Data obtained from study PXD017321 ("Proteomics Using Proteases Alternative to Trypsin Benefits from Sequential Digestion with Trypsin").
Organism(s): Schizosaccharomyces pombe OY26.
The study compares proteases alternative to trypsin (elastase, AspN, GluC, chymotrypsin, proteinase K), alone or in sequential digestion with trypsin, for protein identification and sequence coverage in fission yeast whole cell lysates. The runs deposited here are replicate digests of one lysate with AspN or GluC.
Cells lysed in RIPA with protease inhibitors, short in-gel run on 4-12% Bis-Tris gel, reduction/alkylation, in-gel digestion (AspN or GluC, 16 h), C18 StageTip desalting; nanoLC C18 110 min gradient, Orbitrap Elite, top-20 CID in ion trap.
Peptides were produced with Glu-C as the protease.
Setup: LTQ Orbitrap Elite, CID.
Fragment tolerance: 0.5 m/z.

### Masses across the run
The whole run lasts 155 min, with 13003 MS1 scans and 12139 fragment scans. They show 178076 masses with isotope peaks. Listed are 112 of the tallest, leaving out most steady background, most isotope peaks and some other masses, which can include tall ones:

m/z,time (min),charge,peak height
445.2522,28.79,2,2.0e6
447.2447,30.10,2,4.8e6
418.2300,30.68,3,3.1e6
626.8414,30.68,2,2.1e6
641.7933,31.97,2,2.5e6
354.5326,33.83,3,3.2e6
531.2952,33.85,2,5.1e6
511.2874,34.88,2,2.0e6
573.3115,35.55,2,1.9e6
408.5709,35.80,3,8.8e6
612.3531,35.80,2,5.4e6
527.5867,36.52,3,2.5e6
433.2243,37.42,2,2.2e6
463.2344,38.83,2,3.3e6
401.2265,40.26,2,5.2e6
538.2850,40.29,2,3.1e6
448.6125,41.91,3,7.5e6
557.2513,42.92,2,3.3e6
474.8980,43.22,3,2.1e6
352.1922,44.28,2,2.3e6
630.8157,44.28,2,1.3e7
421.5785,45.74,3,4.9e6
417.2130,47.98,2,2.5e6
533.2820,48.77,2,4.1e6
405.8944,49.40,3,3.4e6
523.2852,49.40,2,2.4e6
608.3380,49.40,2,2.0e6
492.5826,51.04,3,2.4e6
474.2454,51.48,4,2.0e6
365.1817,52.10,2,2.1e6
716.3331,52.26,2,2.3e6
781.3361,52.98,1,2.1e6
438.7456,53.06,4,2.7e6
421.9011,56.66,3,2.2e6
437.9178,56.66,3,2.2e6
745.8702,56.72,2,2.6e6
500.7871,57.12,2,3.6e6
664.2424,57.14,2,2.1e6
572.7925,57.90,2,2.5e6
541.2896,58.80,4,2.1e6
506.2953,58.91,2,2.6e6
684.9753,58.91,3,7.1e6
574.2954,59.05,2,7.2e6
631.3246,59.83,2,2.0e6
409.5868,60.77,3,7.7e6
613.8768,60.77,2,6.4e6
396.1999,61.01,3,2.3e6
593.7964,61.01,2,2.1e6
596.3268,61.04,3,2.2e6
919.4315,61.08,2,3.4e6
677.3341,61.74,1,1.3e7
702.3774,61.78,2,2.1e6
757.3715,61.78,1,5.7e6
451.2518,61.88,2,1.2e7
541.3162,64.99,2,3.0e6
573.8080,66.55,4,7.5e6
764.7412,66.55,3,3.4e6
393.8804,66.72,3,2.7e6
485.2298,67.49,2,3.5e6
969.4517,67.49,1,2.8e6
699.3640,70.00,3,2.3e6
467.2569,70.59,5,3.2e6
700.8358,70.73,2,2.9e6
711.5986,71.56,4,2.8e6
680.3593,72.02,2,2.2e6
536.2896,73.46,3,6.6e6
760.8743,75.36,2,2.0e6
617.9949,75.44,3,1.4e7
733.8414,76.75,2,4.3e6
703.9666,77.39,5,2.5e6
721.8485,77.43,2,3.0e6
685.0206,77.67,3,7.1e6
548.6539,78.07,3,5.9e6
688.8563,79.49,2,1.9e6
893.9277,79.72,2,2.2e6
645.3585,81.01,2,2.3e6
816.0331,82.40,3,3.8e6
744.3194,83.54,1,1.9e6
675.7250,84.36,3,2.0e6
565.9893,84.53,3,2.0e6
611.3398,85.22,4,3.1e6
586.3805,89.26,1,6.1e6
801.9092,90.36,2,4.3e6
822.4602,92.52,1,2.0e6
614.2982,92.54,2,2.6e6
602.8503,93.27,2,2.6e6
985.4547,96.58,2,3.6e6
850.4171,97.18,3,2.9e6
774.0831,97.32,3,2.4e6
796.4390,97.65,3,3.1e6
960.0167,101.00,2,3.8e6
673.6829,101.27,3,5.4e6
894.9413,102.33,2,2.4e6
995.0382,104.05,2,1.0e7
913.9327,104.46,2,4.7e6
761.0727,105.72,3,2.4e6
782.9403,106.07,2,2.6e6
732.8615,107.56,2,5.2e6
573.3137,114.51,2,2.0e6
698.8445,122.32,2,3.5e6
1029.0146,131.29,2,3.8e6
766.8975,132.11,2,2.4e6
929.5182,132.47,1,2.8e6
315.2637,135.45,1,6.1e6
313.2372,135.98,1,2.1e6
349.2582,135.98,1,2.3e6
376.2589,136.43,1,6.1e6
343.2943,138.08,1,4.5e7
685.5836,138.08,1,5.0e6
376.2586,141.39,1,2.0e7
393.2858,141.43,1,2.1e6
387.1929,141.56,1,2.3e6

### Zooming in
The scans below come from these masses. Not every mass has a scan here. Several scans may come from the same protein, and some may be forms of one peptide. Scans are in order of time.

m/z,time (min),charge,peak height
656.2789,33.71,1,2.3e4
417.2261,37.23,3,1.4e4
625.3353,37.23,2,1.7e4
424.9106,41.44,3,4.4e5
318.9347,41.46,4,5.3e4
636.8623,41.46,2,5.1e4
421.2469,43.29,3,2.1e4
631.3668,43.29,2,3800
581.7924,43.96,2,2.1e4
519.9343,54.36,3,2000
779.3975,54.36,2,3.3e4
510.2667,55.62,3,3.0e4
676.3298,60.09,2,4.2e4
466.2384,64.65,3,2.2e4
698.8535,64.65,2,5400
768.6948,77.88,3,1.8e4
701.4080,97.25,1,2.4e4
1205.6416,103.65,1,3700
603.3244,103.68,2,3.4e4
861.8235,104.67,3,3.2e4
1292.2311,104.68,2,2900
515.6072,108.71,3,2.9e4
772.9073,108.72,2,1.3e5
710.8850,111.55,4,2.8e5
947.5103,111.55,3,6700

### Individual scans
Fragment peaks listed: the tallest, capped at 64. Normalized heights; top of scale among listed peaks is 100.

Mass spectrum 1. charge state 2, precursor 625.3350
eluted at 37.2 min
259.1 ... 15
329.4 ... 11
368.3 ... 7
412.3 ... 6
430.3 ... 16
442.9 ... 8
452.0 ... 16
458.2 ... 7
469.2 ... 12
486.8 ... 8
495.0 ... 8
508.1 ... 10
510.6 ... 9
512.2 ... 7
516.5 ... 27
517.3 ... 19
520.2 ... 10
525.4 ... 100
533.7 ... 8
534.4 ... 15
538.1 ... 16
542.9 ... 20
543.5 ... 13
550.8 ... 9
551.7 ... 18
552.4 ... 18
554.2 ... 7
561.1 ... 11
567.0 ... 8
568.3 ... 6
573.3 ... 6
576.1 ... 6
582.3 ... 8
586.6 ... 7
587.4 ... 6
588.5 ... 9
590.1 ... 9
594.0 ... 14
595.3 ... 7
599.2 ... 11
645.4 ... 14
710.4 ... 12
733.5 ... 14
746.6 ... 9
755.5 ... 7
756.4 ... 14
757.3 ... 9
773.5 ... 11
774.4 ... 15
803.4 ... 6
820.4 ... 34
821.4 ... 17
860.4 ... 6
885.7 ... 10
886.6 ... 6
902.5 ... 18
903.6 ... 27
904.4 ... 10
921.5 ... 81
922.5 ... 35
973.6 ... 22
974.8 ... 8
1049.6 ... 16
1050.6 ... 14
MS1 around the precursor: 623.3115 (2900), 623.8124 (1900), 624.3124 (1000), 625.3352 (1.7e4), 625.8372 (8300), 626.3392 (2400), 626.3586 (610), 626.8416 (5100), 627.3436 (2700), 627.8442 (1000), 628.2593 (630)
Candidate sequences:
* SLKTSKTNLEE [99%]
Peak identities:
259.1 ... 15 "?"
329.4 ... 11 "b3"
368.3 ... 7 "?"
412.3 ... 6 "b4-H2O"
430.3 ... 16 "b4"
442.9 ... 8 "?"
452.0 ... 16 "?"
458.2 ... 7 "?"
469.2 ... 12 "?"
486.8 ... 8 "?"
495.0 ... 8 "?"
508.1 ... 10 "?"
510.6 ... 9 "?"
512.2 ... 7 "?"
516.5 ... 27 "?"
517.3 ... 19 "?"
520.2 ... 10 "?"
525.4 ... 100 "y9 2+"
533.7 ... 8 "?"
534.4 ... 15 "?"
538.1 ... 16 "?"
542.9 ... 20 "?"
543.5 ... 13 "?"
550.8 ... 9 "?"
551.7 ... 18 "?"
552.4 ... 18 "?"
554.2 ... 7 "?"
561.1 ... 11 "?"
567.0 ... 8 "?"
568.3 ... 6 "?"
573.3 ... 6 "?"
576.1 ... 6 "?"
582.3 ... 8 "?"
586.6 ... 7 "?"
587.4 ... 6 "y5-H2O"
588.5 ... 9 "?"
590.1 ... 9 "?"
594.0 ... 14 "?"
595.3 ... 7 "?"
599.2 ... 11 "?"
645.4 ... 14 "b6"
710.4 ... 12 "?"
733.5 ... 14 "y6"
746.6 ... 9 "b7"
755.5 ... 7 "?"
756.4 ... 14 "?"
757.3 ... 9 "?"
773.5 ... 11 "?"
774.4 ... 15 "?"
803.4 ... 6 "y7-NH3"
820.4 ... 34 "y7"
821.4 ... 17 "y7 iso1"
860.4 ... 6 "b8"
885.7 ... 10 "?"
886.6 ... 6 "?"
902.5 ... 18 "?"
903.6 ... 27 "?"
904.4 ... 10 "?"
921.5 ... 81 "y8"
922.5 ... 35 "y8 iso1"
973.6 ... 22 "b9"
974.8 ... 8 "b9 iso1"
1049.6 ... 16 "y9"
1050.6 ... 14 "?"

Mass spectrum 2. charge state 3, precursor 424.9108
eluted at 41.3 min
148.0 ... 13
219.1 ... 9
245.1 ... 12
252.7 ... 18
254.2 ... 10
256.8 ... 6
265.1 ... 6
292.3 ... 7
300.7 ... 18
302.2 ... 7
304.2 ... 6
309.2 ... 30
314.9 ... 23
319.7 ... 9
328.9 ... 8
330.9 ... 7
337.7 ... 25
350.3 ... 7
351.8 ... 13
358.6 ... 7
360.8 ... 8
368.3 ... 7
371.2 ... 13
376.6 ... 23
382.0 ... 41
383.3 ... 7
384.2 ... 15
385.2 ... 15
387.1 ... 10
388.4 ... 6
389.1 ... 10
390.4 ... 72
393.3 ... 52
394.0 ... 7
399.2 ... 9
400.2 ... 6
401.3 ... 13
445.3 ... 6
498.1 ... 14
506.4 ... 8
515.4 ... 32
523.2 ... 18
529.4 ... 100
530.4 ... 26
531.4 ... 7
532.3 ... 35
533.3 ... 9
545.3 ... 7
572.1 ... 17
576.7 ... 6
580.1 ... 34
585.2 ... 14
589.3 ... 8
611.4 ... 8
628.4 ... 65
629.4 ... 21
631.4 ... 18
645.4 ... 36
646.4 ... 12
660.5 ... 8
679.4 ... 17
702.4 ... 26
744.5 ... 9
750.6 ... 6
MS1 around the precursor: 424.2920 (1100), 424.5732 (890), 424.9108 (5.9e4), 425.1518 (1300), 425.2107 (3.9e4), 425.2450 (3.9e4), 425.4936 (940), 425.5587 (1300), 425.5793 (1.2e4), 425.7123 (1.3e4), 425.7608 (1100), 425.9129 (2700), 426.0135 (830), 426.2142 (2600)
Candidate sequences:
* NNRFLVKRPE [99%]
Peak identities:
148.0 ... 13 "y1"
219.1 ... 9 "?"
245.1 ... 12 "y2"
252.7 ... 18 "?"
254.2 ... 10 "?"
256.8 ... 6 "?"
265.1 ... 6 "?"
292.3 ... 7 "?"
300.7 ... 18 "?"
302.2 ... 7 "?"
304.2 ... 6 "?"
309.2 ... 30 "?"
314.9 ... 23 "y5 2+"
319.7 ... 9 "?"
328.9 ... 8 "?"
330.9 ... 7 "?"
337.7 ... 25 "?"
350.3 ... 7 "?"
351.8 ... 13 "?"
358.6 ... 7 "?"
360.8 ... 8 "?"
368.3 ... 7 "b3-NH3"
371.2 ... 13 "y6 2+"
376.6 ... 23 "?"
382.0 ... 41 "?"
383.3 ... 7 "?"
384.2 ... 15 "y3-NH3"
385.2 ... 15 "b3"
387.1 ... 10 "?"
388.4 ... 6 "?"
389.1 ... 10 "?"
390.4 ... 72 "?"
393.3 ... 52 "?"
394.0 ... 7 "?"
399.2 ... 9 "?"
400.2 ... 6 "?"
401.3 ... 13 "y3"
445.3 ... 6 "?"
498.1 ... 14 "?"
506.4 ... 8 "?"
515.4 ... 32 "?"
523.2 ... 18 "y8 2+"
529.4 ... 100 "y4"
530.4 ... 26 "y4 iso1"
531.4 ... 7 "?"
532.3 ... 35 "b4"
533.3 ... 9 "b4 iso1"
545.3 ... 7 "?"
572.1 ... 17 "?"
576.7 ... 6 "?"
580.1 ... 34 "y9 2+"
585.2 ... 14 "?"
589.3 ... 8 "?"
611.4 ... 8 "?"
628.4 ... 65 "y5"
629.4 ... 21 "y5 iso1"
631.4 ... 18 "?"
645.4 ... 36 "b5"
646.4 ... 12 "b5 iso1"
660.5 ... 8 "?"
679.4 ... 17 "?"
702.4 ... 26 "?"
744.5 ... 9 "b6"
750.6 ... 6 "?"

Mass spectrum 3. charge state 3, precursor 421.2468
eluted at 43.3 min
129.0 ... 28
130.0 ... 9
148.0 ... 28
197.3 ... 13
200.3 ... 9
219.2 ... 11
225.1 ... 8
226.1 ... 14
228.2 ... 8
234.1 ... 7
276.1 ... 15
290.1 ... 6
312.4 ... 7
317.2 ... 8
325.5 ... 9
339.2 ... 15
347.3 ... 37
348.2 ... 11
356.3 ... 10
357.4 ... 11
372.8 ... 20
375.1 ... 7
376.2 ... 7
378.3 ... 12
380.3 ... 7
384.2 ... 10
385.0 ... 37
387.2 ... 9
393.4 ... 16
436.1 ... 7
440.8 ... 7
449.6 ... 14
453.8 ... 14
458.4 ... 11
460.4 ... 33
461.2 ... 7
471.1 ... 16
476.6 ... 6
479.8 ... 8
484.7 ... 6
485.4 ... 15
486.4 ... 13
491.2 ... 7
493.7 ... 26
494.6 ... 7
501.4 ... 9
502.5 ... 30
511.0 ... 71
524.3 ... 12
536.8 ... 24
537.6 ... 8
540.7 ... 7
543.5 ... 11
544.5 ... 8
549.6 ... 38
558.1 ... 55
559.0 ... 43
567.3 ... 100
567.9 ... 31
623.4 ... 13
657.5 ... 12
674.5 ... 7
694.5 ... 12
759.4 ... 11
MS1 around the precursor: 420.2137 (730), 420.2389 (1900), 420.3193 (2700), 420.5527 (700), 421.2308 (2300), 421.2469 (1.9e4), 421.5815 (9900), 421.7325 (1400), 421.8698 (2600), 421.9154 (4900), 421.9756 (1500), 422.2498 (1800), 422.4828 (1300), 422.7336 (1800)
Candidate sequences:
* KINFGNKLAKE [99%]
Peak identities:
129.0 ... 28 "?"
130.0 ... 9 "?"
148.0 ... 28 "y1"
197.3 ... 13 "?"
200.3 ... 9 "?"
219.2 ... 11 "?"
225.1 ... 8 "b2-NH3"
226.1 ... 14 "?"
228.2 ... 8 "?"
234.1 ... 7 "?"
276.1 ... 15 "y2"
290.1 ... 6 "?"
312.4 ... 7 "?"
317.2 ... 8 "?"
325.5 ... 9 "?"
339.2 ... 15 "b3-NH3"
347.3 ... 37 "y3"
348.2 ... 11 "?"
356.3 ... 10 "b3"
357.4 ... 11 "?"
372.8 ... 20 "?"
375.1 ... 7 "?"
376.2 ... 7 "?"
378.3 ... 12 "?"
380.3 ... 7 "y7 2+"
384.2 ... 10 "?"
385.0 ... 37 "?"
387.2 ... 9 "?"
393.4 ... 16 "?"
436.1 ... 7 "?"
440.8 ... 7 "?"
449.6 ... 14 "?"
453.8 ... 14 "y8 2+"
458.4 ... 11 "b8 2+"
460.4 ... 33 "y4"
461.2 ... 7 "y4 iso1"
471.1 ... 16 "?"
476.6 ... 6 "?"
479.8 ... 8 "?"
484.7 ... 6 "?"
485.4 ... 15 "?"
486.4 ... 13 "?"
491.2 ... 7 "?"
493.7 ... 26 "b9 2+"
494.6 ... 7 "?"
501.4 ... 9 "?"
502.5 ... 30 "?"
511.0 ... 71 "y9 2+"
524.3 ... 12 "?"
536.8 ... 24 "?"
537.6 ... 8 "?"
540.7 ... 7 "?"
543.5 ... 11 "?"
544.5 ... 8 "?"
549.6 ... 38 "?"
558.1 ... 55 "b10 2+"
559.0 ... 43 "?"
567.3 ... 100 "y10 2+"
567.9 ... 31 "?"
623.4 ... 13 "?"
657.5 ... 12 "?"
674.5 ... 7 "b6"
694.5 ... 12 "?"
759.4 ... 11 "y7"

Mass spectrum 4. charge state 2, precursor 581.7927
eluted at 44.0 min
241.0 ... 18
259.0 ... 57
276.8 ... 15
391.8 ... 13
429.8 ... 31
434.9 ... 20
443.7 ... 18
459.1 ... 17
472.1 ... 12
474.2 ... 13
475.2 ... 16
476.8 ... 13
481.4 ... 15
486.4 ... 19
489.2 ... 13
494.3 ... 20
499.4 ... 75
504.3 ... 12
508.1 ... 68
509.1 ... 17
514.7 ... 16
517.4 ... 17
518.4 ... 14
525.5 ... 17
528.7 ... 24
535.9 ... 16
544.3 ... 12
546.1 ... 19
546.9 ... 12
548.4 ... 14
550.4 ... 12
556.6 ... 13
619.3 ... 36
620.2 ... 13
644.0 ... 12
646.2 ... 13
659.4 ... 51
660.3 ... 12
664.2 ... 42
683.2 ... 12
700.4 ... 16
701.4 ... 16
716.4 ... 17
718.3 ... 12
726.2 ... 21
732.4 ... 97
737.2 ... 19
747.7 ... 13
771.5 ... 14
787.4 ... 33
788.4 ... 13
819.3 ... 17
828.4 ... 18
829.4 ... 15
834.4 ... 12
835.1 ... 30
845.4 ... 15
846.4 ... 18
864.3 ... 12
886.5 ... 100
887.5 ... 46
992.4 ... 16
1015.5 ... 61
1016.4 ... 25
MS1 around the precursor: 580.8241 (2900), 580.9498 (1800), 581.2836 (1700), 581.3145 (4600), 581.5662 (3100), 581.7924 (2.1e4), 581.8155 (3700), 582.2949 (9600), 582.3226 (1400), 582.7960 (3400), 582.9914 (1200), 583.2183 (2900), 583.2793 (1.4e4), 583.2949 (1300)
Candidate sequences:
* VAKTVC(cam)QVEE [99%]
Peak identities:
241.0 ... 18 "?"
259.0 ... 57 "?"
276.8 ... 15 "?"
391.8 ... 13 "?"
429.8 ... 31 "?"
434.9 ... 20 "?"
443.7 ... 18 "?"
459.1 ... 17 "?"
472.1 ... 12 "?"
474.2 ... 13 "?"
475.2 ... 16 "?"
476.8 ... 13 "?"
481.4 ... 15 "?"
486.4 ... 19 "?"
489.2 ... 13 "?"
494.3 ... 20 "?"
499.4 ... 75 "?"
504.3 ... 12 "y4"
508.1 ... 68 "?"
509.1 ... 17 "?"
514.7 ... 16 "?"
517.4 ... 17 "?"
518.4 ... 14 "?"
525.5 ... 17 "?"
528.7 ... 24 "?"
535.9 ... 16 "?"
544.3 ... 12 "?"
546.1 ... 19 "?"
546.9 ... 12 "?"
548.4 ... 14 "?"
550.4 ... 12 "?"
556.6 ... 13 "?"
619.3 ... 36 "?"
620.2 ... 13 "?"
644.0 ... 12 "?"
646.2 ... 13 "?"
659.4 ... 51 "b6"
660.3 ... 12 "b6 iso1"
664.2 ... 42 "y5"
683.2 ... 12 "?"
700.4 ... 16 "?"
701.4 ... 16 "?"
716.4 ... 17 "?"
718.3 ... 12 "?"
726.2 ... 21 "?"
732.4 ... 97 "?"
737.2 ... 19 "?"
747.7 ... 13 "?"
771.5 ... 14 "?"
787.4 ... 33 "b7"
788.4 ... 13 "b7 iso1"
819.3 ... 17 "?"
828.4 ... 18 "?"
829.4 ... 15 "?"
834.4 ... 12 "?"
835.1 ... 30 "?"
845.4 ... 15 "?"
846.4 ... 18 "?"
864.3 ... 12 "y7"
886.5 ... 100 "b8"
887.5 ... 46 "b8 iso1"
992.4 ... 16 "y8"
1015.5 ... 61 "b9"
1016.4 ... 25 "b9 iso1"

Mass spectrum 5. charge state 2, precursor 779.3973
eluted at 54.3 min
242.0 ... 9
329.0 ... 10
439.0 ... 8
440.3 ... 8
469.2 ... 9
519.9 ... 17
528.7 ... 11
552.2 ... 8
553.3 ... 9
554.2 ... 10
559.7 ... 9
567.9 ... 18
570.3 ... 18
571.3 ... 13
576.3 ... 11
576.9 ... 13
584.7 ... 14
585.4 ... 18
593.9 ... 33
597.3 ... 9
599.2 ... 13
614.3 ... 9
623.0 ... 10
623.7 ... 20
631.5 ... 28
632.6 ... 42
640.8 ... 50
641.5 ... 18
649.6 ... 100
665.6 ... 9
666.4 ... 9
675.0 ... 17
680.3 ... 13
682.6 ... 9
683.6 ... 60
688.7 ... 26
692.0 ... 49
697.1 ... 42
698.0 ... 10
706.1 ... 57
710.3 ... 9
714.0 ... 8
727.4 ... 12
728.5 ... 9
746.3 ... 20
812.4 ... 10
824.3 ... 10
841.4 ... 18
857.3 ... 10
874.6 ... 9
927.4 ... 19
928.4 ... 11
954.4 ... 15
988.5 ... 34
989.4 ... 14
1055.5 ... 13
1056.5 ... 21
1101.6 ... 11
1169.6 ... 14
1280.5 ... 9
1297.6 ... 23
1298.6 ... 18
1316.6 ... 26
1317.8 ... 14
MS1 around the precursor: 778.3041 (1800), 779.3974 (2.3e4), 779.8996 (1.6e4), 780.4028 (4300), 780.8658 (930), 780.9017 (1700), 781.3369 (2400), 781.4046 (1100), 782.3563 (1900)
Candidate sequences:
* LQSQLNQDKNQIE [99%]
Peak identities:
242.0 ... 9 "b2"
329.0 ... 10 "b3"
439.0 ... 8 "?"
440.3 ... 8 "b4-NH3"
469.2 ... 9 "?"
519.9 ... 17 "?"
528.7 ... 11 "?"
552.2 ... 8 "?"
553.3 ... 9 "b5-NH3"
554.2 ... 10 "?"
559.7 ... 9 "?"
567.9 ... 18 "?"
570.3 ... 18 "b5"
571.3 ... 13 "?"
576.3 ... 11 "?"
576.9 ... 13 "?"
584.7 ... 14 "?"
585.4 ... 18 "b10 2+"
593.9 ... 33 "?"
597.3 ... 9 "?"
599.2 ... 13 "?"
614.3 ... 9 "y5-NH3"
623.0 ... 10 "?"
623.7 ... 20 "?"
631.5 ... 28 "?"
632.6 ... 42 "?"
640.8 ... 50 "?"
641.5 ... 18 "?"
649.6 ... 100 "b11 2+"
665.6 ... 9 "?"
666.4 ... 9 "b6-H2O"
675.0 ... 17 "?"
680.3 ... 13 "?"
682.6 ... 9 "?"
683.6 ... 60 "?"
688.7 ... 26 "?"
692.0 ... 49 "?"
697.1 ... 42 "?"
698.0 ... 10 "?"
706.1 ... 57 "b12 2+"
710.3 ... 9 "?"
714.0 ... 8 "?"
727.4 ... 12 "?"
728.5 ... 9 "?"
746.3 ... 20 "y6"
812.4 ... 10 "b7"
824.3 ... 10 "?"
841.4 ... 18 "?"
857.3 ... 10 "?"
874.6 ... 9 "?"
927.4 ... 19 "b8"
928.4 ... 11 "b8 iso1"
954.4 ... 15 "?"
988.5 ... 34 "y8"
989.4 ... 14 "y8 iso1"
1055.5 ... 13 "b9"
1056.5 ... 21 "?"
1101.6 ... 11 "y9"
1169.6 ... 14 "b10"
1280.5 ... 9 "b11-NH3"
1297.6 ... 23 "b11"
1298.6 ... 18 "?"
1316.6 ... 26 "y11"
1317.8 ... 14 "?"

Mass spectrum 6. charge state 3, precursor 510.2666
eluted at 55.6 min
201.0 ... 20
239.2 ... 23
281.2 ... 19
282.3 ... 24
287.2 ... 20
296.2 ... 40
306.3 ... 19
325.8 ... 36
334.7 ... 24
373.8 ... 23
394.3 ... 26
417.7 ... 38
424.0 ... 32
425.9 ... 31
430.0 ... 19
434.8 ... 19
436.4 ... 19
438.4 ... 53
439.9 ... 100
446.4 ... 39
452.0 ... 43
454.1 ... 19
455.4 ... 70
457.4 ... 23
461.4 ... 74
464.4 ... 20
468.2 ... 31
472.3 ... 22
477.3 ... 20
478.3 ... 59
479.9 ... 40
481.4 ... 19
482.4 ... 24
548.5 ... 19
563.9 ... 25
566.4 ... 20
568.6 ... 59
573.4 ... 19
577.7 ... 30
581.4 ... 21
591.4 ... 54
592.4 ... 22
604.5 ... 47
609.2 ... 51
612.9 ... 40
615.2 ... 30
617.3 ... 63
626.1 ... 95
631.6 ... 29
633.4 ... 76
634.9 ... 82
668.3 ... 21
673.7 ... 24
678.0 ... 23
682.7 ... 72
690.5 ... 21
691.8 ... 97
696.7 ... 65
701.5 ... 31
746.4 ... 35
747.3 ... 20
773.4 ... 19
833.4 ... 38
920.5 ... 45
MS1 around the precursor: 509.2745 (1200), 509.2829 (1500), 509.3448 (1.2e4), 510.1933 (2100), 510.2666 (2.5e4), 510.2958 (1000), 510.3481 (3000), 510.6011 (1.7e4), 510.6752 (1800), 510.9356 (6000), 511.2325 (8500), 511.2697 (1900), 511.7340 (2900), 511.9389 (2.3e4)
Candidate sequences:
* HTEKISSLEKDLE [99%]
Peak identities:
201.0 ... 20 "?"
239.2 ... 23 "b2"
281.2 ... 19 "?"
282.3 ... 24 "?"
287.2 ... 20 "?"
296.2 ... 40 "?"
306.3 ... 19 "?"
325.8 ... 36 "?"
334.7 ... 24 "?"
373.8 ... 23 "y6 2+"
394.3 ... 26 "?"
417.7 ... 38 "y7 2+"
424.0 ... 32 "?"
425.9 ... 31 "?"
430.0 ... 19 "?"
434.8 ... 19 "?"
436.4 ... 19 "?"
438.4 ... 53 "?"
439.9 ... 100 "?"
446.4 ... 39 "?"
452.0 ... 43 "?"
454.1 ... 19 "?"
455.4 ... 70 "?"
457.4 ... 23 "?"
461.4 ... 74 "?"
464.4 ... 20 "?"
468.2 ... 31 "?"
472.3 ... 22 "?"
477.3 ... 20 "?"
478.3 ... 59 "?"
479.9 ... 40 "?"
481.4 ... 19 "?"
482.4 ... 24 "?"
548.5 ... 19 "?"
563.9 ... 25 "?"
566.4 ... 20 "?"
568.6 ... 59 "?"
573.4 ... 19 "?"
577.7 ... 30 "b10 2+"
581.4 ... 21 "y10 2+ or a5"
591.4 ... 54 "?"
592.4 ... 22 "?"
604.5 ... 47 "?"
609.2 ... 51 "b5"
612.9 ... 40 "?"
615.2 ... 30 "y5-H2O"
617.3 ... 63 "?"
626.1 ... 95 "?"
631.6 ... 29 "?"
633.4 ... 76 "y5"
634.9 ... 82 "b11 2+"
668.3 ... 21 "?"
673.7 ... 24 "?"
678.0 ... 23 "?"
682.7 ... 72 "?"
690.5 ... 21 "?"
691.8 ... 97 "b12 2+"
696.7 ... 65 "y12 2+"
701.5 ... 31 "?"
746.4 ... 35 "y6"
747.3 ... 20 "y6 iso1"
773.4 ... 19 "?"
833.4 ... 38 "y7"
920.5 ... 45 "y8"

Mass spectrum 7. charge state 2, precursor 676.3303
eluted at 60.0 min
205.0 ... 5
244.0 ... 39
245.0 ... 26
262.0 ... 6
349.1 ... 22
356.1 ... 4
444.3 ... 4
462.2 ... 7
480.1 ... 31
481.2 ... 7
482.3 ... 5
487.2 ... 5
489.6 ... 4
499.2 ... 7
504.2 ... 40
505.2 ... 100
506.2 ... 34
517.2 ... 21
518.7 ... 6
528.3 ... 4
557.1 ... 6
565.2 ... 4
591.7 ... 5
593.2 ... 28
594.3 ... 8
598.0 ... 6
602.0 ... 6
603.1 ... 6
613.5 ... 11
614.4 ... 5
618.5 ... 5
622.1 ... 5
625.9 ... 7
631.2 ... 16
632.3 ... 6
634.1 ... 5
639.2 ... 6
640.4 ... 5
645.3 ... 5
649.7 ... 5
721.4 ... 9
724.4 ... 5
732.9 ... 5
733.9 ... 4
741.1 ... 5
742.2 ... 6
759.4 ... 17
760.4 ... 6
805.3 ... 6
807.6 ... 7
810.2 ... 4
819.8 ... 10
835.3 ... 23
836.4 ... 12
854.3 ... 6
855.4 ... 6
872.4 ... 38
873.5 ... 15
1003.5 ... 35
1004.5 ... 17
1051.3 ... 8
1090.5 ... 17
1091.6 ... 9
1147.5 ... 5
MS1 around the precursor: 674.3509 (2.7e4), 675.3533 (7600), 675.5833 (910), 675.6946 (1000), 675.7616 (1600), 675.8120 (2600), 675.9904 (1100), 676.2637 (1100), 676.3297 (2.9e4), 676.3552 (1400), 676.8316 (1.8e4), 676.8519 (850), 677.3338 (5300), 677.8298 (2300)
Candidate sequences:
* TKSTVNQIMSGGE [99%]
Peak identities:
205.0 ... 5 "y2"
244.0 ... 39 "y3-H2O"
245.0 ... 26 "?"
262.0 ... 6 "y3"
349.1 ... 22 "y4"
356.1 ... 4 "?"
444.3 ... 4 "?"
462.2 ... 7 "y5-H2O"
480.1 ... 31 "y5"
481.2 ... 7 "y5 iso1"
482.3 ... 5 "?"
487.2 ... 5 "?"
489.6 ... 4 "?"
499.2 ... 7 "b5-H2O"
504.2 ... 40 "?"
505.2 ... 100 "?"
506.2 ... 34 "?"
517.2 ... 21 "b5"
518.7 ... 6 "?"
528.3 ... 4 "?"
557.1 ... 6 "?"
565.2 ... 4 "?"
591.7 ... 5 "?"
593.2 ... 28 "y6"
594.3 ... 8 "y6 iso1"
598.0 ... 6 "?"
602.0 ... 6 "?"
603.1 ... 6 "?"
613.5 ... 11 "?"
614.4 ... 5 "?"
618.5 ... 5 "?"
622.1 ... 5 "?"
625.9 ... 7 "y12 2+"
631.2 ... 16 "b6"
632.3 ... 6 "b6 iso1"
634.1 ... 5 "?"
639.2 ... 6 "?"
640.4 ... 5 "?"
645.3 ... 5 "?"
649.7 ... 5 "?"
721.4 ... 9 "y7"
724.4 ... 5 "?"
732.9 ... 5 "?"
733.9 ... 4 "?"
741.1 ... 5 "?"
742.2 ... 6 "?"
759.4 ... 17 "b7"
760.4 ... 6 "b7 iso1"
805.3 ... 6 "?"
807.6 ... 7 "?"
810.2 ... 4 "?"
819.8 ... 10 "?"
835.3 ... 23 "y8"
836.4 ... 12 "y8 iso1"
854.3 ... 6 "b8-H2O"
855.4 ... 6 "b8-NH3"
872.4 ... 38 "b8"
873.5 ... 15 "b8 iso1"
1003.5 ... 35 "b9"
1004.5 ... 17 "b9 iso1"
1051.3 ... 8 "?"
1090.5 ... 17 "b10"
1091.6 ... 9 "b10 iso1"
1147.5 ... 5 "b11"

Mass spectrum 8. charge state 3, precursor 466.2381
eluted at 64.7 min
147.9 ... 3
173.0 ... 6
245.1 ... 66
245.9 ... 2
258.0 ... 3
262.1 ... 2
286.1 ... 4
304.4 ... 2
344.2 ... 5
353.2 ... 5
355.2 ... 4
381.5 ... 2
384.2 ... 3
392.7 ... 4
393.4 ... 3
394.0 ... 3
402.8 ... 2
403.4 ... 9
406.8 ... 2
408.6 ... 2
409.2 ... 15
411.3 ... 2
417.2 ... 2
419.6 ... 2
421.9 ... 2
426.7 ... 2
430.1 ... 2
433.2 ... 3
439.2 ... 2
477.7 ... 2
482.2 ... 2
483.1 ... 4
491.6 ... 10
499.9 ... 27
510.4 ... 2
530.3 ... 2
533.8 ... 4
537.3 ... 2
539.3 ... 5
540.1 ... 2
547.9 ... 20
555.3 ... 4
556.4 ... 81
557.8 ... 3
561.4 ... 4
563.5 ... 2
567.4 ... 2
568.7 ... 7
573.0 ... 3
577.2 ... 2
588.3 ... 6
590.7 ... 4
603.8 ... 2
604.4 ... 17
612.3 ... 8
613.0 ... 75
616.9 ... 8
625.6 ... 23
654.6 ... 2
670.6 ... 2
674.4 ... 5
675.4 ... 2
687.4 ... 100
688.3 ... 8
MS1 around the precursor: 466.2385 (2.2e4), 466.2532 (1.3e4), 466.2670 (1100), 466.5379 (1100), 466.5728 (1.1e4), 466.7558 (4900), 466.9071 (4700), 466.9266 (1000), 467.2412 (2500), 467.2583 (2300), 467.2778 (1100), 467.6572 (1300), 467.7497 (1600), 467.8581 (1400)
Candidate sequences:
* GDIIRVMNHVNE [98%]
Peak identities:
147.9 ... 3 "y1"
173.0 ... 6 "b2"
245.1 ... 66 "y2-NH3"
245.9 ... 2 "?"
258.0 ... 3 "?"
262.1 ... 2 "?"
286.1 ... 4 "b3"
304.4 ... 2 "?"
344.2 ... 5 "?"
353.2 ... 5 "?"
355.2 ... 4 "?"
381.5 ... 2 "?"
384.2 ... 3 "?"
392.7 ... 4 "?"
393.4 ... 3 "?"
394.0 ... 3 "?"
402.8 ... 2 "?"
403.4 ... 9 "?"
406.8 ... 2 "?"
408.6 ... 2 "?"
409.2 ... 15 "y10 3+"
411.3 ... 2 "?"
417.2 ... 2 "?"
419.6 ... 2 "?"
421.9 ... 2 "?"
426.7 ... 2 "?"
430.1 ... 2 "?"
433.2 ... 3 "?"
439.2 ... 2 "?"
477.7 ... 2 "?"
482.2 ... 2 "?"
483.1 ... 4 "?"
491.6 ... 10 "?"
499.9 ... 27 "y8 2+"
510.4 ... 2 "?"
530.3 ... 2 "?"
533.8 ... 4 "?"
537.3 ... 2 "?"
539.3 ... 5 "?"
540.1 ... 2 "?"
547.9 ... 20 "?"
555.3 ... 4 "b5"
556.4 ... 81 "y9 2+"
557.8 ... 3 "?"
561.4 ... 4 "?"
563.5 ... 2 "?"
567.4 ... 2 "?"
568.7 ... 7 "?"
573.0 ... 3 "?"
577.2 ... 2 "?"
588.3 ... 6 "?"
590.7 ... 4 "?"
603.8 ... 2 "?"
604.4 ... 17 "?"
612.3 ... 8 "y5"
613.0 ... 75 "y10 2+"
616.9 ... 8 "?"
625.6 ... 23 "b11 2+"
654.6 ... 2 "?"
670.6 ... 2 "?"
674.4 ... 5 "?"
675.4 ... 2 "?"
687.4 ... 100 "?"
688.3 ... 8 "?"

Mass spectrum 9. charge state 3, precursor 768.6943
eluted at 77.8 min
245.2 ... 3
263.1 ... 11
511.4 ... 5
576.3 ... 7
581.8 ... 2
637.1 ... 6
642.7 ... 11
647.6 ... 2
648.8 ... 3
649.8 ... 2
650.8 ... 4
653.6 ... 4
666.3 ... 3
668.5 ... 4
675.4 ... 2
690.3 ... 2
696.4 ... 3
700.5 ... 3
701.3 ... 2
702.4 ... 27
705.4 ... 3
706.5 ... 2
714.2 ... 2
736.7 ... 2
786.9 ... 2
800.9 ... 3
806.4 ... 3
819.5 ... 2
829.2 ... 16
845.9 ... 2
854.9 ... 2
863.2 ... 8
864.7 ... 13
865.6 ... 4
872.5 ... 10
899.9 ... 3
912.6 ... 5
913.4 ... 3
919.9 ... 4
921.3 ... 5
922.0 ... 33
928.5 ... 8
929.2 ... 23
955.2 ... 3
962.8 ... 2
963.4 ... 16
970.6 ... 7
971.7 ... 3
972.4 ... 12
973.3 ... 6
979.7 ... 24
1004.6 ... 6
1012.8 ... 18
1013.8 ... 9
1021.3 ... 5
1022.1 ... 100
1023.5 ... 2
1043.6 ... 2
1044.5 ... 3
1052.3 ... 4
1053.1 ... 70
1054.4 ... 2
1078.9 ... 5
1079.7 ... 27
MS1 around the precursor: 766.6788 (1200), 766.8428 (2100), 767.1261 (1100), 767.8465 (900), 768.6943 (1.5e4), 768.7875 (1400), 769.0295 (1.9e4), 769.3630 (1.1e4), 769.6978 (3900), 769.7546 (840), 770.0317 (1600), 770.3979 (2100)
Candidate sequences:
* AEPSTKMKALYDYTQQSVDE [90%]
Peak identities:
245.2 ... 3 "?"
263.1 ... 11 "y2"
511.4 ... 5 "?"
576.3 ... 7 "?"
581.8 ... 2 "?"
637.1 ... 6 "?"
642.7 ... 11 "?"
647.6 ... 2 "?"
648.8 ... 3 "?"
649.8 ... 2 "?"
650.8 ... 4 "?"
653.6 ... 4 "?"
666.3 ... 3 "?"
668.5 ... 4 "b12 2+"
675.4 ... 2 "?"
690.3 ... 2 "?"
696.4 ... 3 "?"
700.5 ... 3 "?"
701.3 ... 2 "?"
702.4 ... 27 "y18 3+"
705.4 ... 3 "y6"
706.5 ... 2 "?"
714.2 ... 2 "?"
736.7 ... 2 "?"
786.9 ... 2 "?"
800.9 ... 3 "?"
806.4 ... 3 "y7"
819.5 ... 2 "?"
829.2 ... 16 "?"
845.9 ... 2 "?"
854.9 ... 2 "?"
863.2 ... 8 "?"
864.7 ... 13 "b15 2+"
865.6 ... 4 "?"
872.5 ... 10 "?"
899.9 ... 3 "?"
912.6 ... 5 "?"
913.4 ... 3 "?"
919.9 ... 4 "?"
921.3 ... 5 "?"
922.0 ... 33 "?"
928.5 ... 8 "b16 2+"
929.2 ... 23 "?"
955.2 ... 3 "?"
962.8 ... 2 "?"
963.4 ... 16 "b17-NH3 2+ or b17-H2O 2+"
970.6 ... 7 "?"
971.7 ... 3 "?"
972.4 ... 12 "b17 2+"
973.3 ... 6 "?"
979.7 ... 24 "?"
1004.6 ... 6 "?"
1012.8 ... 18 "b18-H2O 2+"
1013.8 ... 9 "?"
1021.3 ... 5 "?"
1022.1 ... 100 "?"
1023.5 ... 2 "?"
1043.6 ... 2 "?"
1044.5 ... 3 "?"
1052.3 ... 4 "?"
1053.1 ... 70 "?"
1054.4 ... 2 "?"
1078.9 ... 5 "?"
1079.7 ... 27 "?"

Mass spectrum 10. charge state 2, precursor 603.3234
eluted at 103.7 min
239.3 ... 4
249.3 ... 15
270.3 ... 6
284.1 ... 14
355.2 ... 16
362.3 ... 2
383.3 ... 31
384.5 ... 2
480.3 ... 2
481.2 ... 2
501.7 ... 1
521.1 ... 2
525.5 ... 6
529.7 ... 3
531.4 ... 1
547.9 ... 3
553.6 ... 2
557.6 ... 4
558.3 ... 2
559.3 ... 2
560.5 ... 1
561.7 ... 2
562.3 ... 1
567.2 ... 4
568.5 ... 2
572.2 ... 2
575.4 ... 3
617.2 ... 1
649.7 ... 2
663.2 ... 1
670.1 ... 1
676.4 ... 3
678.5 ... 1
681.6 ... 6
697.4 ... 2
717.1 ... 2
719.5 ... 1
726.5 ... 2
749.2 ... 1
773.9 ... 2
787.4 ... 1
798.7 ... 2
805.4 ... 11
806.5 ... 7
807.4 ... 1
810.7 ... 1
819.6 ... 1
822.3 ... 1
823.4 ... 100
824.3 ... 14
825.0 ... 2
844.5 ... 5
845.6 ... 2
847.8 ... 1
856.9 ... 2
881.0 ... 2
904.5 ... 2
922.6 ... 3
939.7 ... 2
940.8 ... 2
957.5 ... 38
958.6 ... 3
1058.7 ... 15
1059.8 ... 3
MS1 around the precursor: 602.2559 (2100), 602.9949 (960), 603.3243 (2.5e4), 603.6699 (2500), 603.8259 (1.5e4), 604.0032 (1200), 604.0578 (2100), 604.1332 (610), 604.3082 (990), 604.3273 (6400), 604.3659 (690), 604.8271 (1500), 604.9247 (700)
Candidate sequences:
* IGIVPSNYITE [99%]
Peak identities:
239.3 ... 4 "?"
249.3 ... 15 "y2"
270.3 ... 6 "?"
284.1 ... 14 "b3"
355.2 ... 16 "a4"
362.3 ... 2 "y3"
383.3 ... 31 "b4"
384.5 ... 2 "b4 iso1"
480.3 ... 2 "?"
481.2 ... 2 "?"
501.7 ... 1 "?"
521.1 ... 2 "?"
525.5 ... 6 "y4"
529.7 ... 3 "?"
531.4 ... 1 "?"
547.9 ... 3 "?"
553.6 ... 2 "?"
557.6 ... 4 "?"
558.3 ... 2 "?"
559.3 ... 2 "?"
560.5 ... 1 "?"
561.7 ... 2 "?"
562.3 ... 1 "?"
567.2 ... 4 "b6"
568.5 ... 2 "?"
572.2 ... 2 "?"
575.4 ... 3 "?"
617.2 ... 1 "?"
649.7 ... 2 "?"
663.2 ... 1 "?"
670.1 ... 1 "?"
676.4 ... 3 "?"
678.5 ... 1 "?"
681.6 ... 6 "b7"
697.4 ... 2 "?"
717.1 ... 2 "?"
719.5 ... 1 "?"
726.5 ... 2 "y6"
749.2 ... 1 "?"
773.9 ... 2 "?"
787.4 ... 1 "?"
798.7 ... 2 "?"
805.4 ... 11 "y7-H2O"
806.5 ... 7 "?"
807.4 ... 1 "?"
810.7 ... 1 "?"
819.6 ... 1 "?"
822.3 ... 1 "?"
823.4 ... 100 "y7"
824.3 ... 14 "y7 iso1"
825.0 ... 2 "?"
844.5 ... 5 "b8"
845.6 ... 2 "b8 iso1"
847.8 ... 1 "?"
856.9 ... 2 "?"
881.0 ... 2 "?"
904.5 ... 2 "y8-H2O"
922.6 ... 3 "y8"
939.7 ... 2 "b9-H2O"
940.8 ... 2 "?"
957.5 ... 38 "b9"
958.6 ... 3 "b9 iso1"
1058.7 ... 15 "b10"
1059.8 ... 3 "b10 iso1"

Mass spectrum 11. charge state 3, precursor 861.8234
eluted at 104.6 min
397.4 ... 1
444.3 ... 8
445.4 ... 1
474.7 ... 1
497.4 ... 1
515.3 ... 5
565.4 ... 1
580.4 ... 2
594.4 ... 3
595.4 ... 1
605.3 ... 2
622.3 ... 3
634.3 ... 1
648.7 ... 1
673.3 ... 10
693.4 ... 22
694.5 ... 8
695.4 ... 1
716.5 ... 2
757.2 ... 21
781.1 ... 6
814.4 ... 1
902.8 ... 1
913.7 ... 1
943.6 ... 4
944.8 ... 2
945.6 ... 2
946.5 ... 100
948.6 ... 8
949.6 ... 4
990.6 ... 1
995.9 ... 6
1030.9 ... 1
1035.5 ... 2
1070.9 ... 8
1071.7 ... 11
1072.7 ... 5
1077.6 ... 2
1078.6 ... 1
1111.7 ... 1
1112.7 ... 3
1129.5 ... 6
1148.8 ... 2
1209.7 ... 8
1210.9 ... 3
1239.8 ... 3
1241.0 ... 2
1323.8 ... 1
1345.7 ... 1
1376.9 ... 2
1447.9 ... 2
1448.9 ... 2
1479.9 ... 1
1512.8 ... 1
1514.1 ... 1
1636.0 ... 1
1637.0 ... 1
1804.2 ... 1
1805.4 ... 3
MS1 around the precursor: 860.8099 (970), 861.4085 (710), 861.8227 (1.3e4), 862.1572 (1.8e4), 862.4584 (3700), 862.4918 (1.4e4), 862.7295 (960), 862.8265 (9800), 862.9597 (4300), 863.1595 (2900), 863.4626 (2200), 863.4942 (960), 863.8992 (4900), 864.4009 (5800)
Candidate sequences:
* ALAAPVAVPAPIPAPVAEPAPPAAPAKE [90%]
Peak identities:
397.4 ... 1 "?"
444.3 ... 8 "y4"
445.4 ... 1 "y4 iso1"
474.7 ... 1 "?"
497.4 ... 1 "?"
515.3 ... 5 "y5"
565.4 ... 1 "?"
580.4 ... 2 "?"
594.4 ... 3 "b7"
595.4 ... 1 "b7 iso1"
605.3 ... 2 "?"
622.3 ... 3 "?"
634.3 ... 1 "?"
648.7 ... 1 "?"
673.3 ... 10 "y14 2+"
693.4 ... 22 "b8"
694.5 ... 8 "b8 iso1"
695.4 ... 1 "?"
716.5 ... 2 "?"
757.2 ... 21 "y16 2+"
781.1 ... 6 "?"
814.4 ... 1 "?"
902.8 ... 1 "?"
913.7 ... 1 "?"
943.6 ... 4 "?"
944.8 ... 2 "?"
945.6 ... 2 "?"
946.5 ... 100 "y20 2+"
948.6 ... 8 "y10"
949.6 ... 4 "y10 iso1"
990.6 ... 1 "?"
995.9 ... 6 "y21 2+"
1030.9 ... 1 "?"
1035.5 ... 2 "?"
1070.9 ... 8 "b24 2+"
1071.7 ... 11 "b12"
1072.7 ... 5 "b12 iso1"
1077.6 ... 2 "y11"
1078.6 ... 1 "y11 iso1"
1111.7 ... 1 "?"
1112.7 ... 3 "?"
1129.5 ... 6 "y24 2+"
1148.8 ... 2 "?"
1209.7 ... 8 "b27-H2O 2+"
1210.9 ... 3 "?"
1239.8 ... 3 "b14"
1241.0 ... 2 "b14 iso1"
1323.8 ... 1 "?"
1345.7 ... 1 "?"
1376.9 ... 2 "?"
1447.9 ... 2 "?"
1448.9 ... 2 "?"
1479.9 ... 1 "?"
1512.8 ... 1 "y16"
1514.1 ... 1 "?"
1636.0 ... 1 "?"
1637.0 ... 1 "?"
1804.2 ... 1 "?"
1805.4 ... 3 "?"

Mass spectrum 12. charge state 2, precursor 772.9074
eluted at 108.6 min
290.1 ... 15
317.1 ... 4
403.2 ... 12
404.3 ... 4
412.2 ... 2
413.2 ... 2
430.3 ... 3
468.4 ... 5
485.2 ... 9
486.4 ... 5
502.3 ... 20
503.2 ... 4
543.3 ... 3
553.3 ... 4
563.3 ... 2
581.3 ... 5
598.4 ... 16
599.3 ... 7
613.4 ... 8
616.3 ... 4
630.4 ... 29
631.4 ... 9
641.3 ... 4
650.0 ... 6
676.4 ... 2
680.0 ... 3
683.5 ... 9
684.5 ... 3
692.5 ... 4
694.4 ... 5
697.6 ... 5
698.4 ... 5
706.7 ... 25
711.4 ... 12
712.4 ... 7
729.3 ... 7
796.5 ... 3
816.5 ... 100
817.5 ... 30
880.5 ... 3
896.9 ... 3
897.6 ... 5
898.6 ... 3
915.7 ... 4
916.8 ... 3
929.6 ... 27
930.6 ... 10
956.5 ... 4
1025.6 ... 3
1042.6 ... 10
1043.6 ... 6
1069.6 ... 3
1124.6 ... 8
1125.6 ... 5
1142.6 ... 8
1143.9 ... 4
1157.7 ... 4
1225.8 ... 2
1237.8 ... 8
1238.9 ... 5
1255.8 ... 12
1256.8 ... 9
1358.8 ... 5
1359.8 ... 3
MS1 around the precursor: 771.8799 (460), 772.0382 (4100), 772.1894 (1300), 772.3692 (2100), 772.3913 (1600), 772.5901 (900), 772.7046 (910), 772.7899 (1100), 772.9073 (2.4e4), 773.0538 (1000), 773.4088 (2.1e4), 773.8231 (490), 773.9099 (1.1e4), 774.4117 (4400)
Candidate sequences:
* SVSNDLIWQVIRD [99%]
Peak identities:
290.1 ... 15 "y2"
317.1 ... 4 "?"
403.2 ... 12 "y3"
404.3 ... 4 "y3 iso1"
412.2 ... 2 "?"
413.2 ... 2 "?"
430.3 ... 3 "?"
468.4 ... 5 "?"
485.2 ... 9 "b5-H2O or y4-NH3"
486.4 ... 5 "?"
502.3 ... 20 "y4"
503.2 ... 4 "?"
543.3 ... 3 "?"
553.3 ... 4 "?"
563.3 ... 2 "?"
581.3 ... 5 "?"
598.4 ... 16 "b6-H2O"
599.3 ... 7 "?"
613.4 ... 8 "y5-NH3"
616.3 ... 4 "b6"
630.4 ... 29 "y5"
631.4 ... 9 "y5 iso1"
641.3 ... 4 "?"
650.0 ... 6 "?"
676.4 ... 2 "?"
680.0 ... 3 "y11 2+"
683.5 ... 9 "?"
684.5 ... 3 "?"
692.5 ... 4 "?"
694.4 ... 5 "?"
697.6 ... 5 "?"
698.4 ... 5 "?"
706.7 ... 25 "b12 2+"
711.4 ... 12 "b7-H2O"
712.4 ... 7 "?"
729.3 ... 7 "?"
796.5 ... 3 "?"
816.5 ... 100 "y6"
817.5 ... 30 "y6 iso1"
880.5 ... 3 "?"
896.9 ... 3 "?"
897.6 ... 5 "b8-H2O"
898.6 ... 3 "?"
915.7 ... 4 "?"
916.8 ... 3 "?"
929.6 ... 27 "y7"
930.6 ... 10 "y7 iso1"
956.5 ... 4 "?"
1025.6 ... 3 "?"
1042.6 ... 10 "y8"
1043.6 ... 6 "?"
1069.6 ... 3 "?"
1124.6 ... 8 "b10-H2O"
1125.6 ... 5 "?"
1142.6 ... 8 "b10"
1143.9 ... 4 "?"
1157.7 ... 4 "y9"
1225.8 ... 2 "?"
1237.8 ... 8 "b11-H2O"
1238.9 ... 5 "b11-H2O iso1"
1255.8 ... 12 "b11"
1256.8 ... 9 "b11 iso1"
1358.8 ... 5 "y11"
1359.8 ... 3 "y11 iso1"

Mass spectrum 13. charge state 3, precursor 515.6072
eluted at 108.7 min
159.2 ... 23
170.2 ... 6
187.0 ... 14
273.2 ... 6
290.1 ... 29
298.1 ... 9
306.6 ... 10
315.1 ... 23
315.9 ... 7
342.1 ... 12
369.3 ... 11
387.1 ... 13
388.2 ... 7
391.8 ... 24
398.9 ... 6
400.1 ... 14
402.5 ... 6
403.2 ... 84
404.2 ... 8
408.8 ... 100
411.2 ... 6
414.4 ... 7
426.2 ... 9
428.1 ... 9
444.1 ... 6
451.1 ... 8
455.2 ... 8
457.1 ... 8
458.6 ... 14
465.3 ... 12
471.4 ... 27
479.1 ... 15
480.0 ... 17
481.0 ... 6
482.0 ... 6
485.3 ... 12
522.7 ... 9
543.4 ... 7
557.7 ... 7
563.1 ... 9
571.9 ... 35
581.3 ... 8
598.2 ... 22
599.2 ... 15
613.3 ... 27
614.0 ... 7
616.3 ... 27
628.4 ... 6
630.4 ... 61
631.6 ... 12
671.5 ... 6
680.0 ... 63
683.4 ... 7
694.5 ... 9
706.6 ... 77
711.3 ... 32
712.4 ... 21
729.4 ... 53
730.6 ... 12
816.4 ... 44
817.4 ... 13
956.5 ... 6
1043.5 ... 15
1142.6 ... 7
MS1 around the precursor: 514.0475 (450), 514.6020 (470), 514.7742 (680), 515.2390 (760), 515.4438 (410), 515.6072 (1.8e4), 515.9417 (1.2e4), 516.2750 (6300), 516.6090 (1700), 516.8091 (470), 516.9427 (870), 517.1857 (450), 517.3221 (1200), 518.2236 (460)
The same neutral mass as scan 12, in a different charge state and at about the same time. The peaks in common include that scan's b6, b10, b12 2+, y2, y3, y5, y6 and y11 2+.
Candidate sequences:
* SVSNDLIWQVIRD [99%]
Peak identities:
159.2 ... 23 "?"
170.2 ... 6 "?"
187.0 ... 14 "b2"
273.2 ... 6 "?"
290.1 ... 29 "y2"
298.1 ... 9 "?"
306.6 ... 10 "?"
315.1 ... 23 "?"
315.9 ... 7 "?"
342.1 ... 12 "?"
369.3 ... 11 "?"
387.1 ... 13 "?"
388.2 ... 7 "b4"
391.8 ... 24 "?"
398.9 ... 6 "?"
400.1 ... 14 "?"
402.5 ... 6 "?"
403.2 ... 84 "y3"
404.2 ... 8 "y3 iso1"
408.8 ... 100 "y6 2+"
411.2 ... 6 "?"
414.4 ... 7 "?"
426.2 ... 9 "?"
428.1 ... 9 "?"
444.1 ... 6 "?"
451.1 ... 8 "?"
455.2 ... 8 "?"
457.1 ... 8 "?"
458.6 ... 14 "b8 2+"
465.3 ... 12 "y7 2+"
471.4 ... 27 "?"
479.1 ... 15 "?"
480.0 ... 17 "?"
481.0 ... 6 "?"
482.0 ... 6 "?"
485.3 ... 12 "y4-NH3 or b5-H2O"
522.7 ... 9 "b9 2+"
543.4 ... 7 "?"
557.7 ... 7 "?"
563.1 ... 9 "?"
571.9 ... 35 "b10 2+"
581.3 ... 8 "?"
598.2 ... 22 "b6-H2O"
599.2 ... 15 "?"
613.3 ... 27 "y5-NH3"
614.0 ... 7 "?"
616.3 ... 27 "b6"
628.4 ... 6 "b11 2+"
630.4 ... 61 "y5"
631.6 ... 12 "y5 iso1"
671.5 ... 6 "?"
680.0 ... 63 "y11 2+"
683.4 ... 7 "?"
694.5 ... 9 "?"
706.6 ... 77 "b12 2+"
711.3 ... 32 "b7-H2O"
712.4 ... 21 "?"
729.4 ... 53 "b7 or y12 2+"
730.6 ... 12 "?"
816.4 ... 44 "y6"
817.4 ... 13 "y6 iso1"
956.5 ... 6 "?"
1043.5 ... 15 "b9"
1142.6 ... 7 "b10"

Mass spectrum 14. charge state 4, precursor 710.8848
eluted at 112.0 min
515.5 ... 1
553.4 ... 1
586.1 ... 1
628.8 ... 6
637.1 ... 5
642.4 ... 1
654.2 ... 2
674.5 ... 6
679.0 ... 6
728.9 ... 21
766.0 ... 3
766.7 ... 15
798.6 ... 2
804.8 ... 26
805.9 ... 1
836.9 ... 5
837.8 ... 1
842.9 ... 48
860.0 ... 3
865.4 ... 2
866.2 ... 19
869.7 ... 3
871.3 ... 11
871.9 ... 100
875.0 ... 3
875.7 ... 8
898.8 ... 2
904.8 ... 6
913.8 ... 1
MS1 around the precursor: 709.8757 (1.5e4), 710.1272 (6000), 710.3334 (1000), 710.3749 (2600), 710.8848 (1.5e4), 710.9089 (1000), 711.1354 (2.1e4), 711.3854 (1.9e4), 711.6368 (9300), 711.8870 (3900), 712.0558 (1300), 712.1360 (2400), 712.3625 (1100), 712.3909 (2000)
Candidate sequences:
* (ac)-SVSNDLIWQVIRDNNRFLVKRPE [95%]
Peak identities:
515.5 ... 1 "?"
553.4 ... 1 "?"
586.1 ... 1 "?"
628.8 ... 6 "?"
637.1 ... 5 "?"
642.4 ... 1 "?"
654.2 ... 2 "?"
674.5 ... 6 "?"
679.0 ... 6 "?"
728.9 ... 21 "?"
766.0 ... 3 "?"
766.7 ... 15 "?"
798.6 ... 2 "?"
804.8 ... 26 "y19 3+"
805.9 ... 1 "?"
836.9 ... 5 "?"
837.8 ... 1 "?"
842.9 ... 48 "y20 3+"
860.0 ... 3 "?"
865.4 ... 2 "?"
866.2 ... 19 "b21 3+ or y21-NH3 3+"
869.7 ... 3 "?"
871.3 ... 11 "?"
871.9 ... 100 "y21 3+"
875.0 ... 3 "?"
875.7 ... 8 "?"
898.8 ... 2 "?"
904.8 ... 6 "?"
913.8 ... 1 "?"

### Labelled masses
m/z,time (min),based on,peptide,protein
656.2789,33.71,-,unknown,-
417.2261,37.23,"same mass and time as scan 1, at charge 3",SLKTSKTNLEE,uso1
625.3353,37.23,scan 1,SLKTSKTNLEE,uso1
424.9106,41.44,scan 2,NNRFLVKRPE,rpl44
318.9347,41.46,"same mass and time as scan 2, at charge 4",NNRFLVKRPE,rpl44
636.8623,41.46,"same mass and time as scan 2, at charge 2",NNRFLVKRPE,rpl44
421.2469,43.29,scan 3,KINFGNKLAKE,uso1
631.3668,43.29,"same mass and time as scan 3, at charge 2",KINFGNKLAKE,uso1
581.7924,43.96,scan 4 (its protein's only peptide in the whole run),VAKTVC(cam)QVEE,ugo1 (rests on one peptide)
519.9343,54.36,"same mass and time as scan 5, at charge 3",LQSQLNQDKNQIE,uso1
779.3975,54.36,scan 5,LQSQLNQDKNQIE,uso1
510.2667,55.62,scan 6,HTEKISSLEKDLE,uso1
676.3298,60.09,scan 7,TKSTVNQIMSGGE,sla1
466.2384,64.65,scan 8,GDIIRVMNHVNE,sla1
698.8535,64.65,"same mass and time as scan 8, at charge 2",GDIIRVMNHVNE,sla1
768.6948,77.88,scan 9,AEPSTKMKALYDYTQQSVDE,sla1
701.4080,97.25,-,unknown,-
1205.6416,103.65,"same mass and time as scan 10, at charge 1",IGIVPSNYITE,sla1
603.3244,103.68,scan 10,IGIVPSNYITE,sla1
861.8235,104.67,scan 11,ALAAPVAVPAPIPAPVAEPAPPAAPAKE,sla1
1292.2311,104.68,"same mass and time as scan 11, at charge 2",ALAAPVAVPAPIPAPVAEPAPPAAPAKE,sla1
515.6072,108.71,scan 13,SVSNDLIWQVIRD,rpl44
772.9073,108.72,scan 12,SVSNDLIWQVIRD,rpl44
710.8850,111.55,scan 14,(ac)-SVSNDLIWQVIRDNNRFLVKRPE,rpl44
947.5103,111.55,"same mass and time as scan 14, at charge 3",(ac)-SVSNDLIWQVIRDNNRFLVKRPE,rpl44

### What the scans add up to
- Scans 1, 3, 5 and 6: 4 peptides of Intracellular protein transport protein uso1 (uso1, Q09857). These scans cover residues 667-677, 846-858 and 898-921 of its 1067 residues.
- Scans 2, 12, 13 and 14: 3 peptides of Large ribosomal subunit protein eL28 (rpl44, O14069). These scans cover residues 2-24 of its 134 residues.
- Scans 7, 8, 9, 10 and 11: 5 peptides of Actin cytoskeleton-regulatory complex protein sla1 (sla1, O13736). These scans cover residues 68-98, 845-856 and 872-912 of its 1420 residues.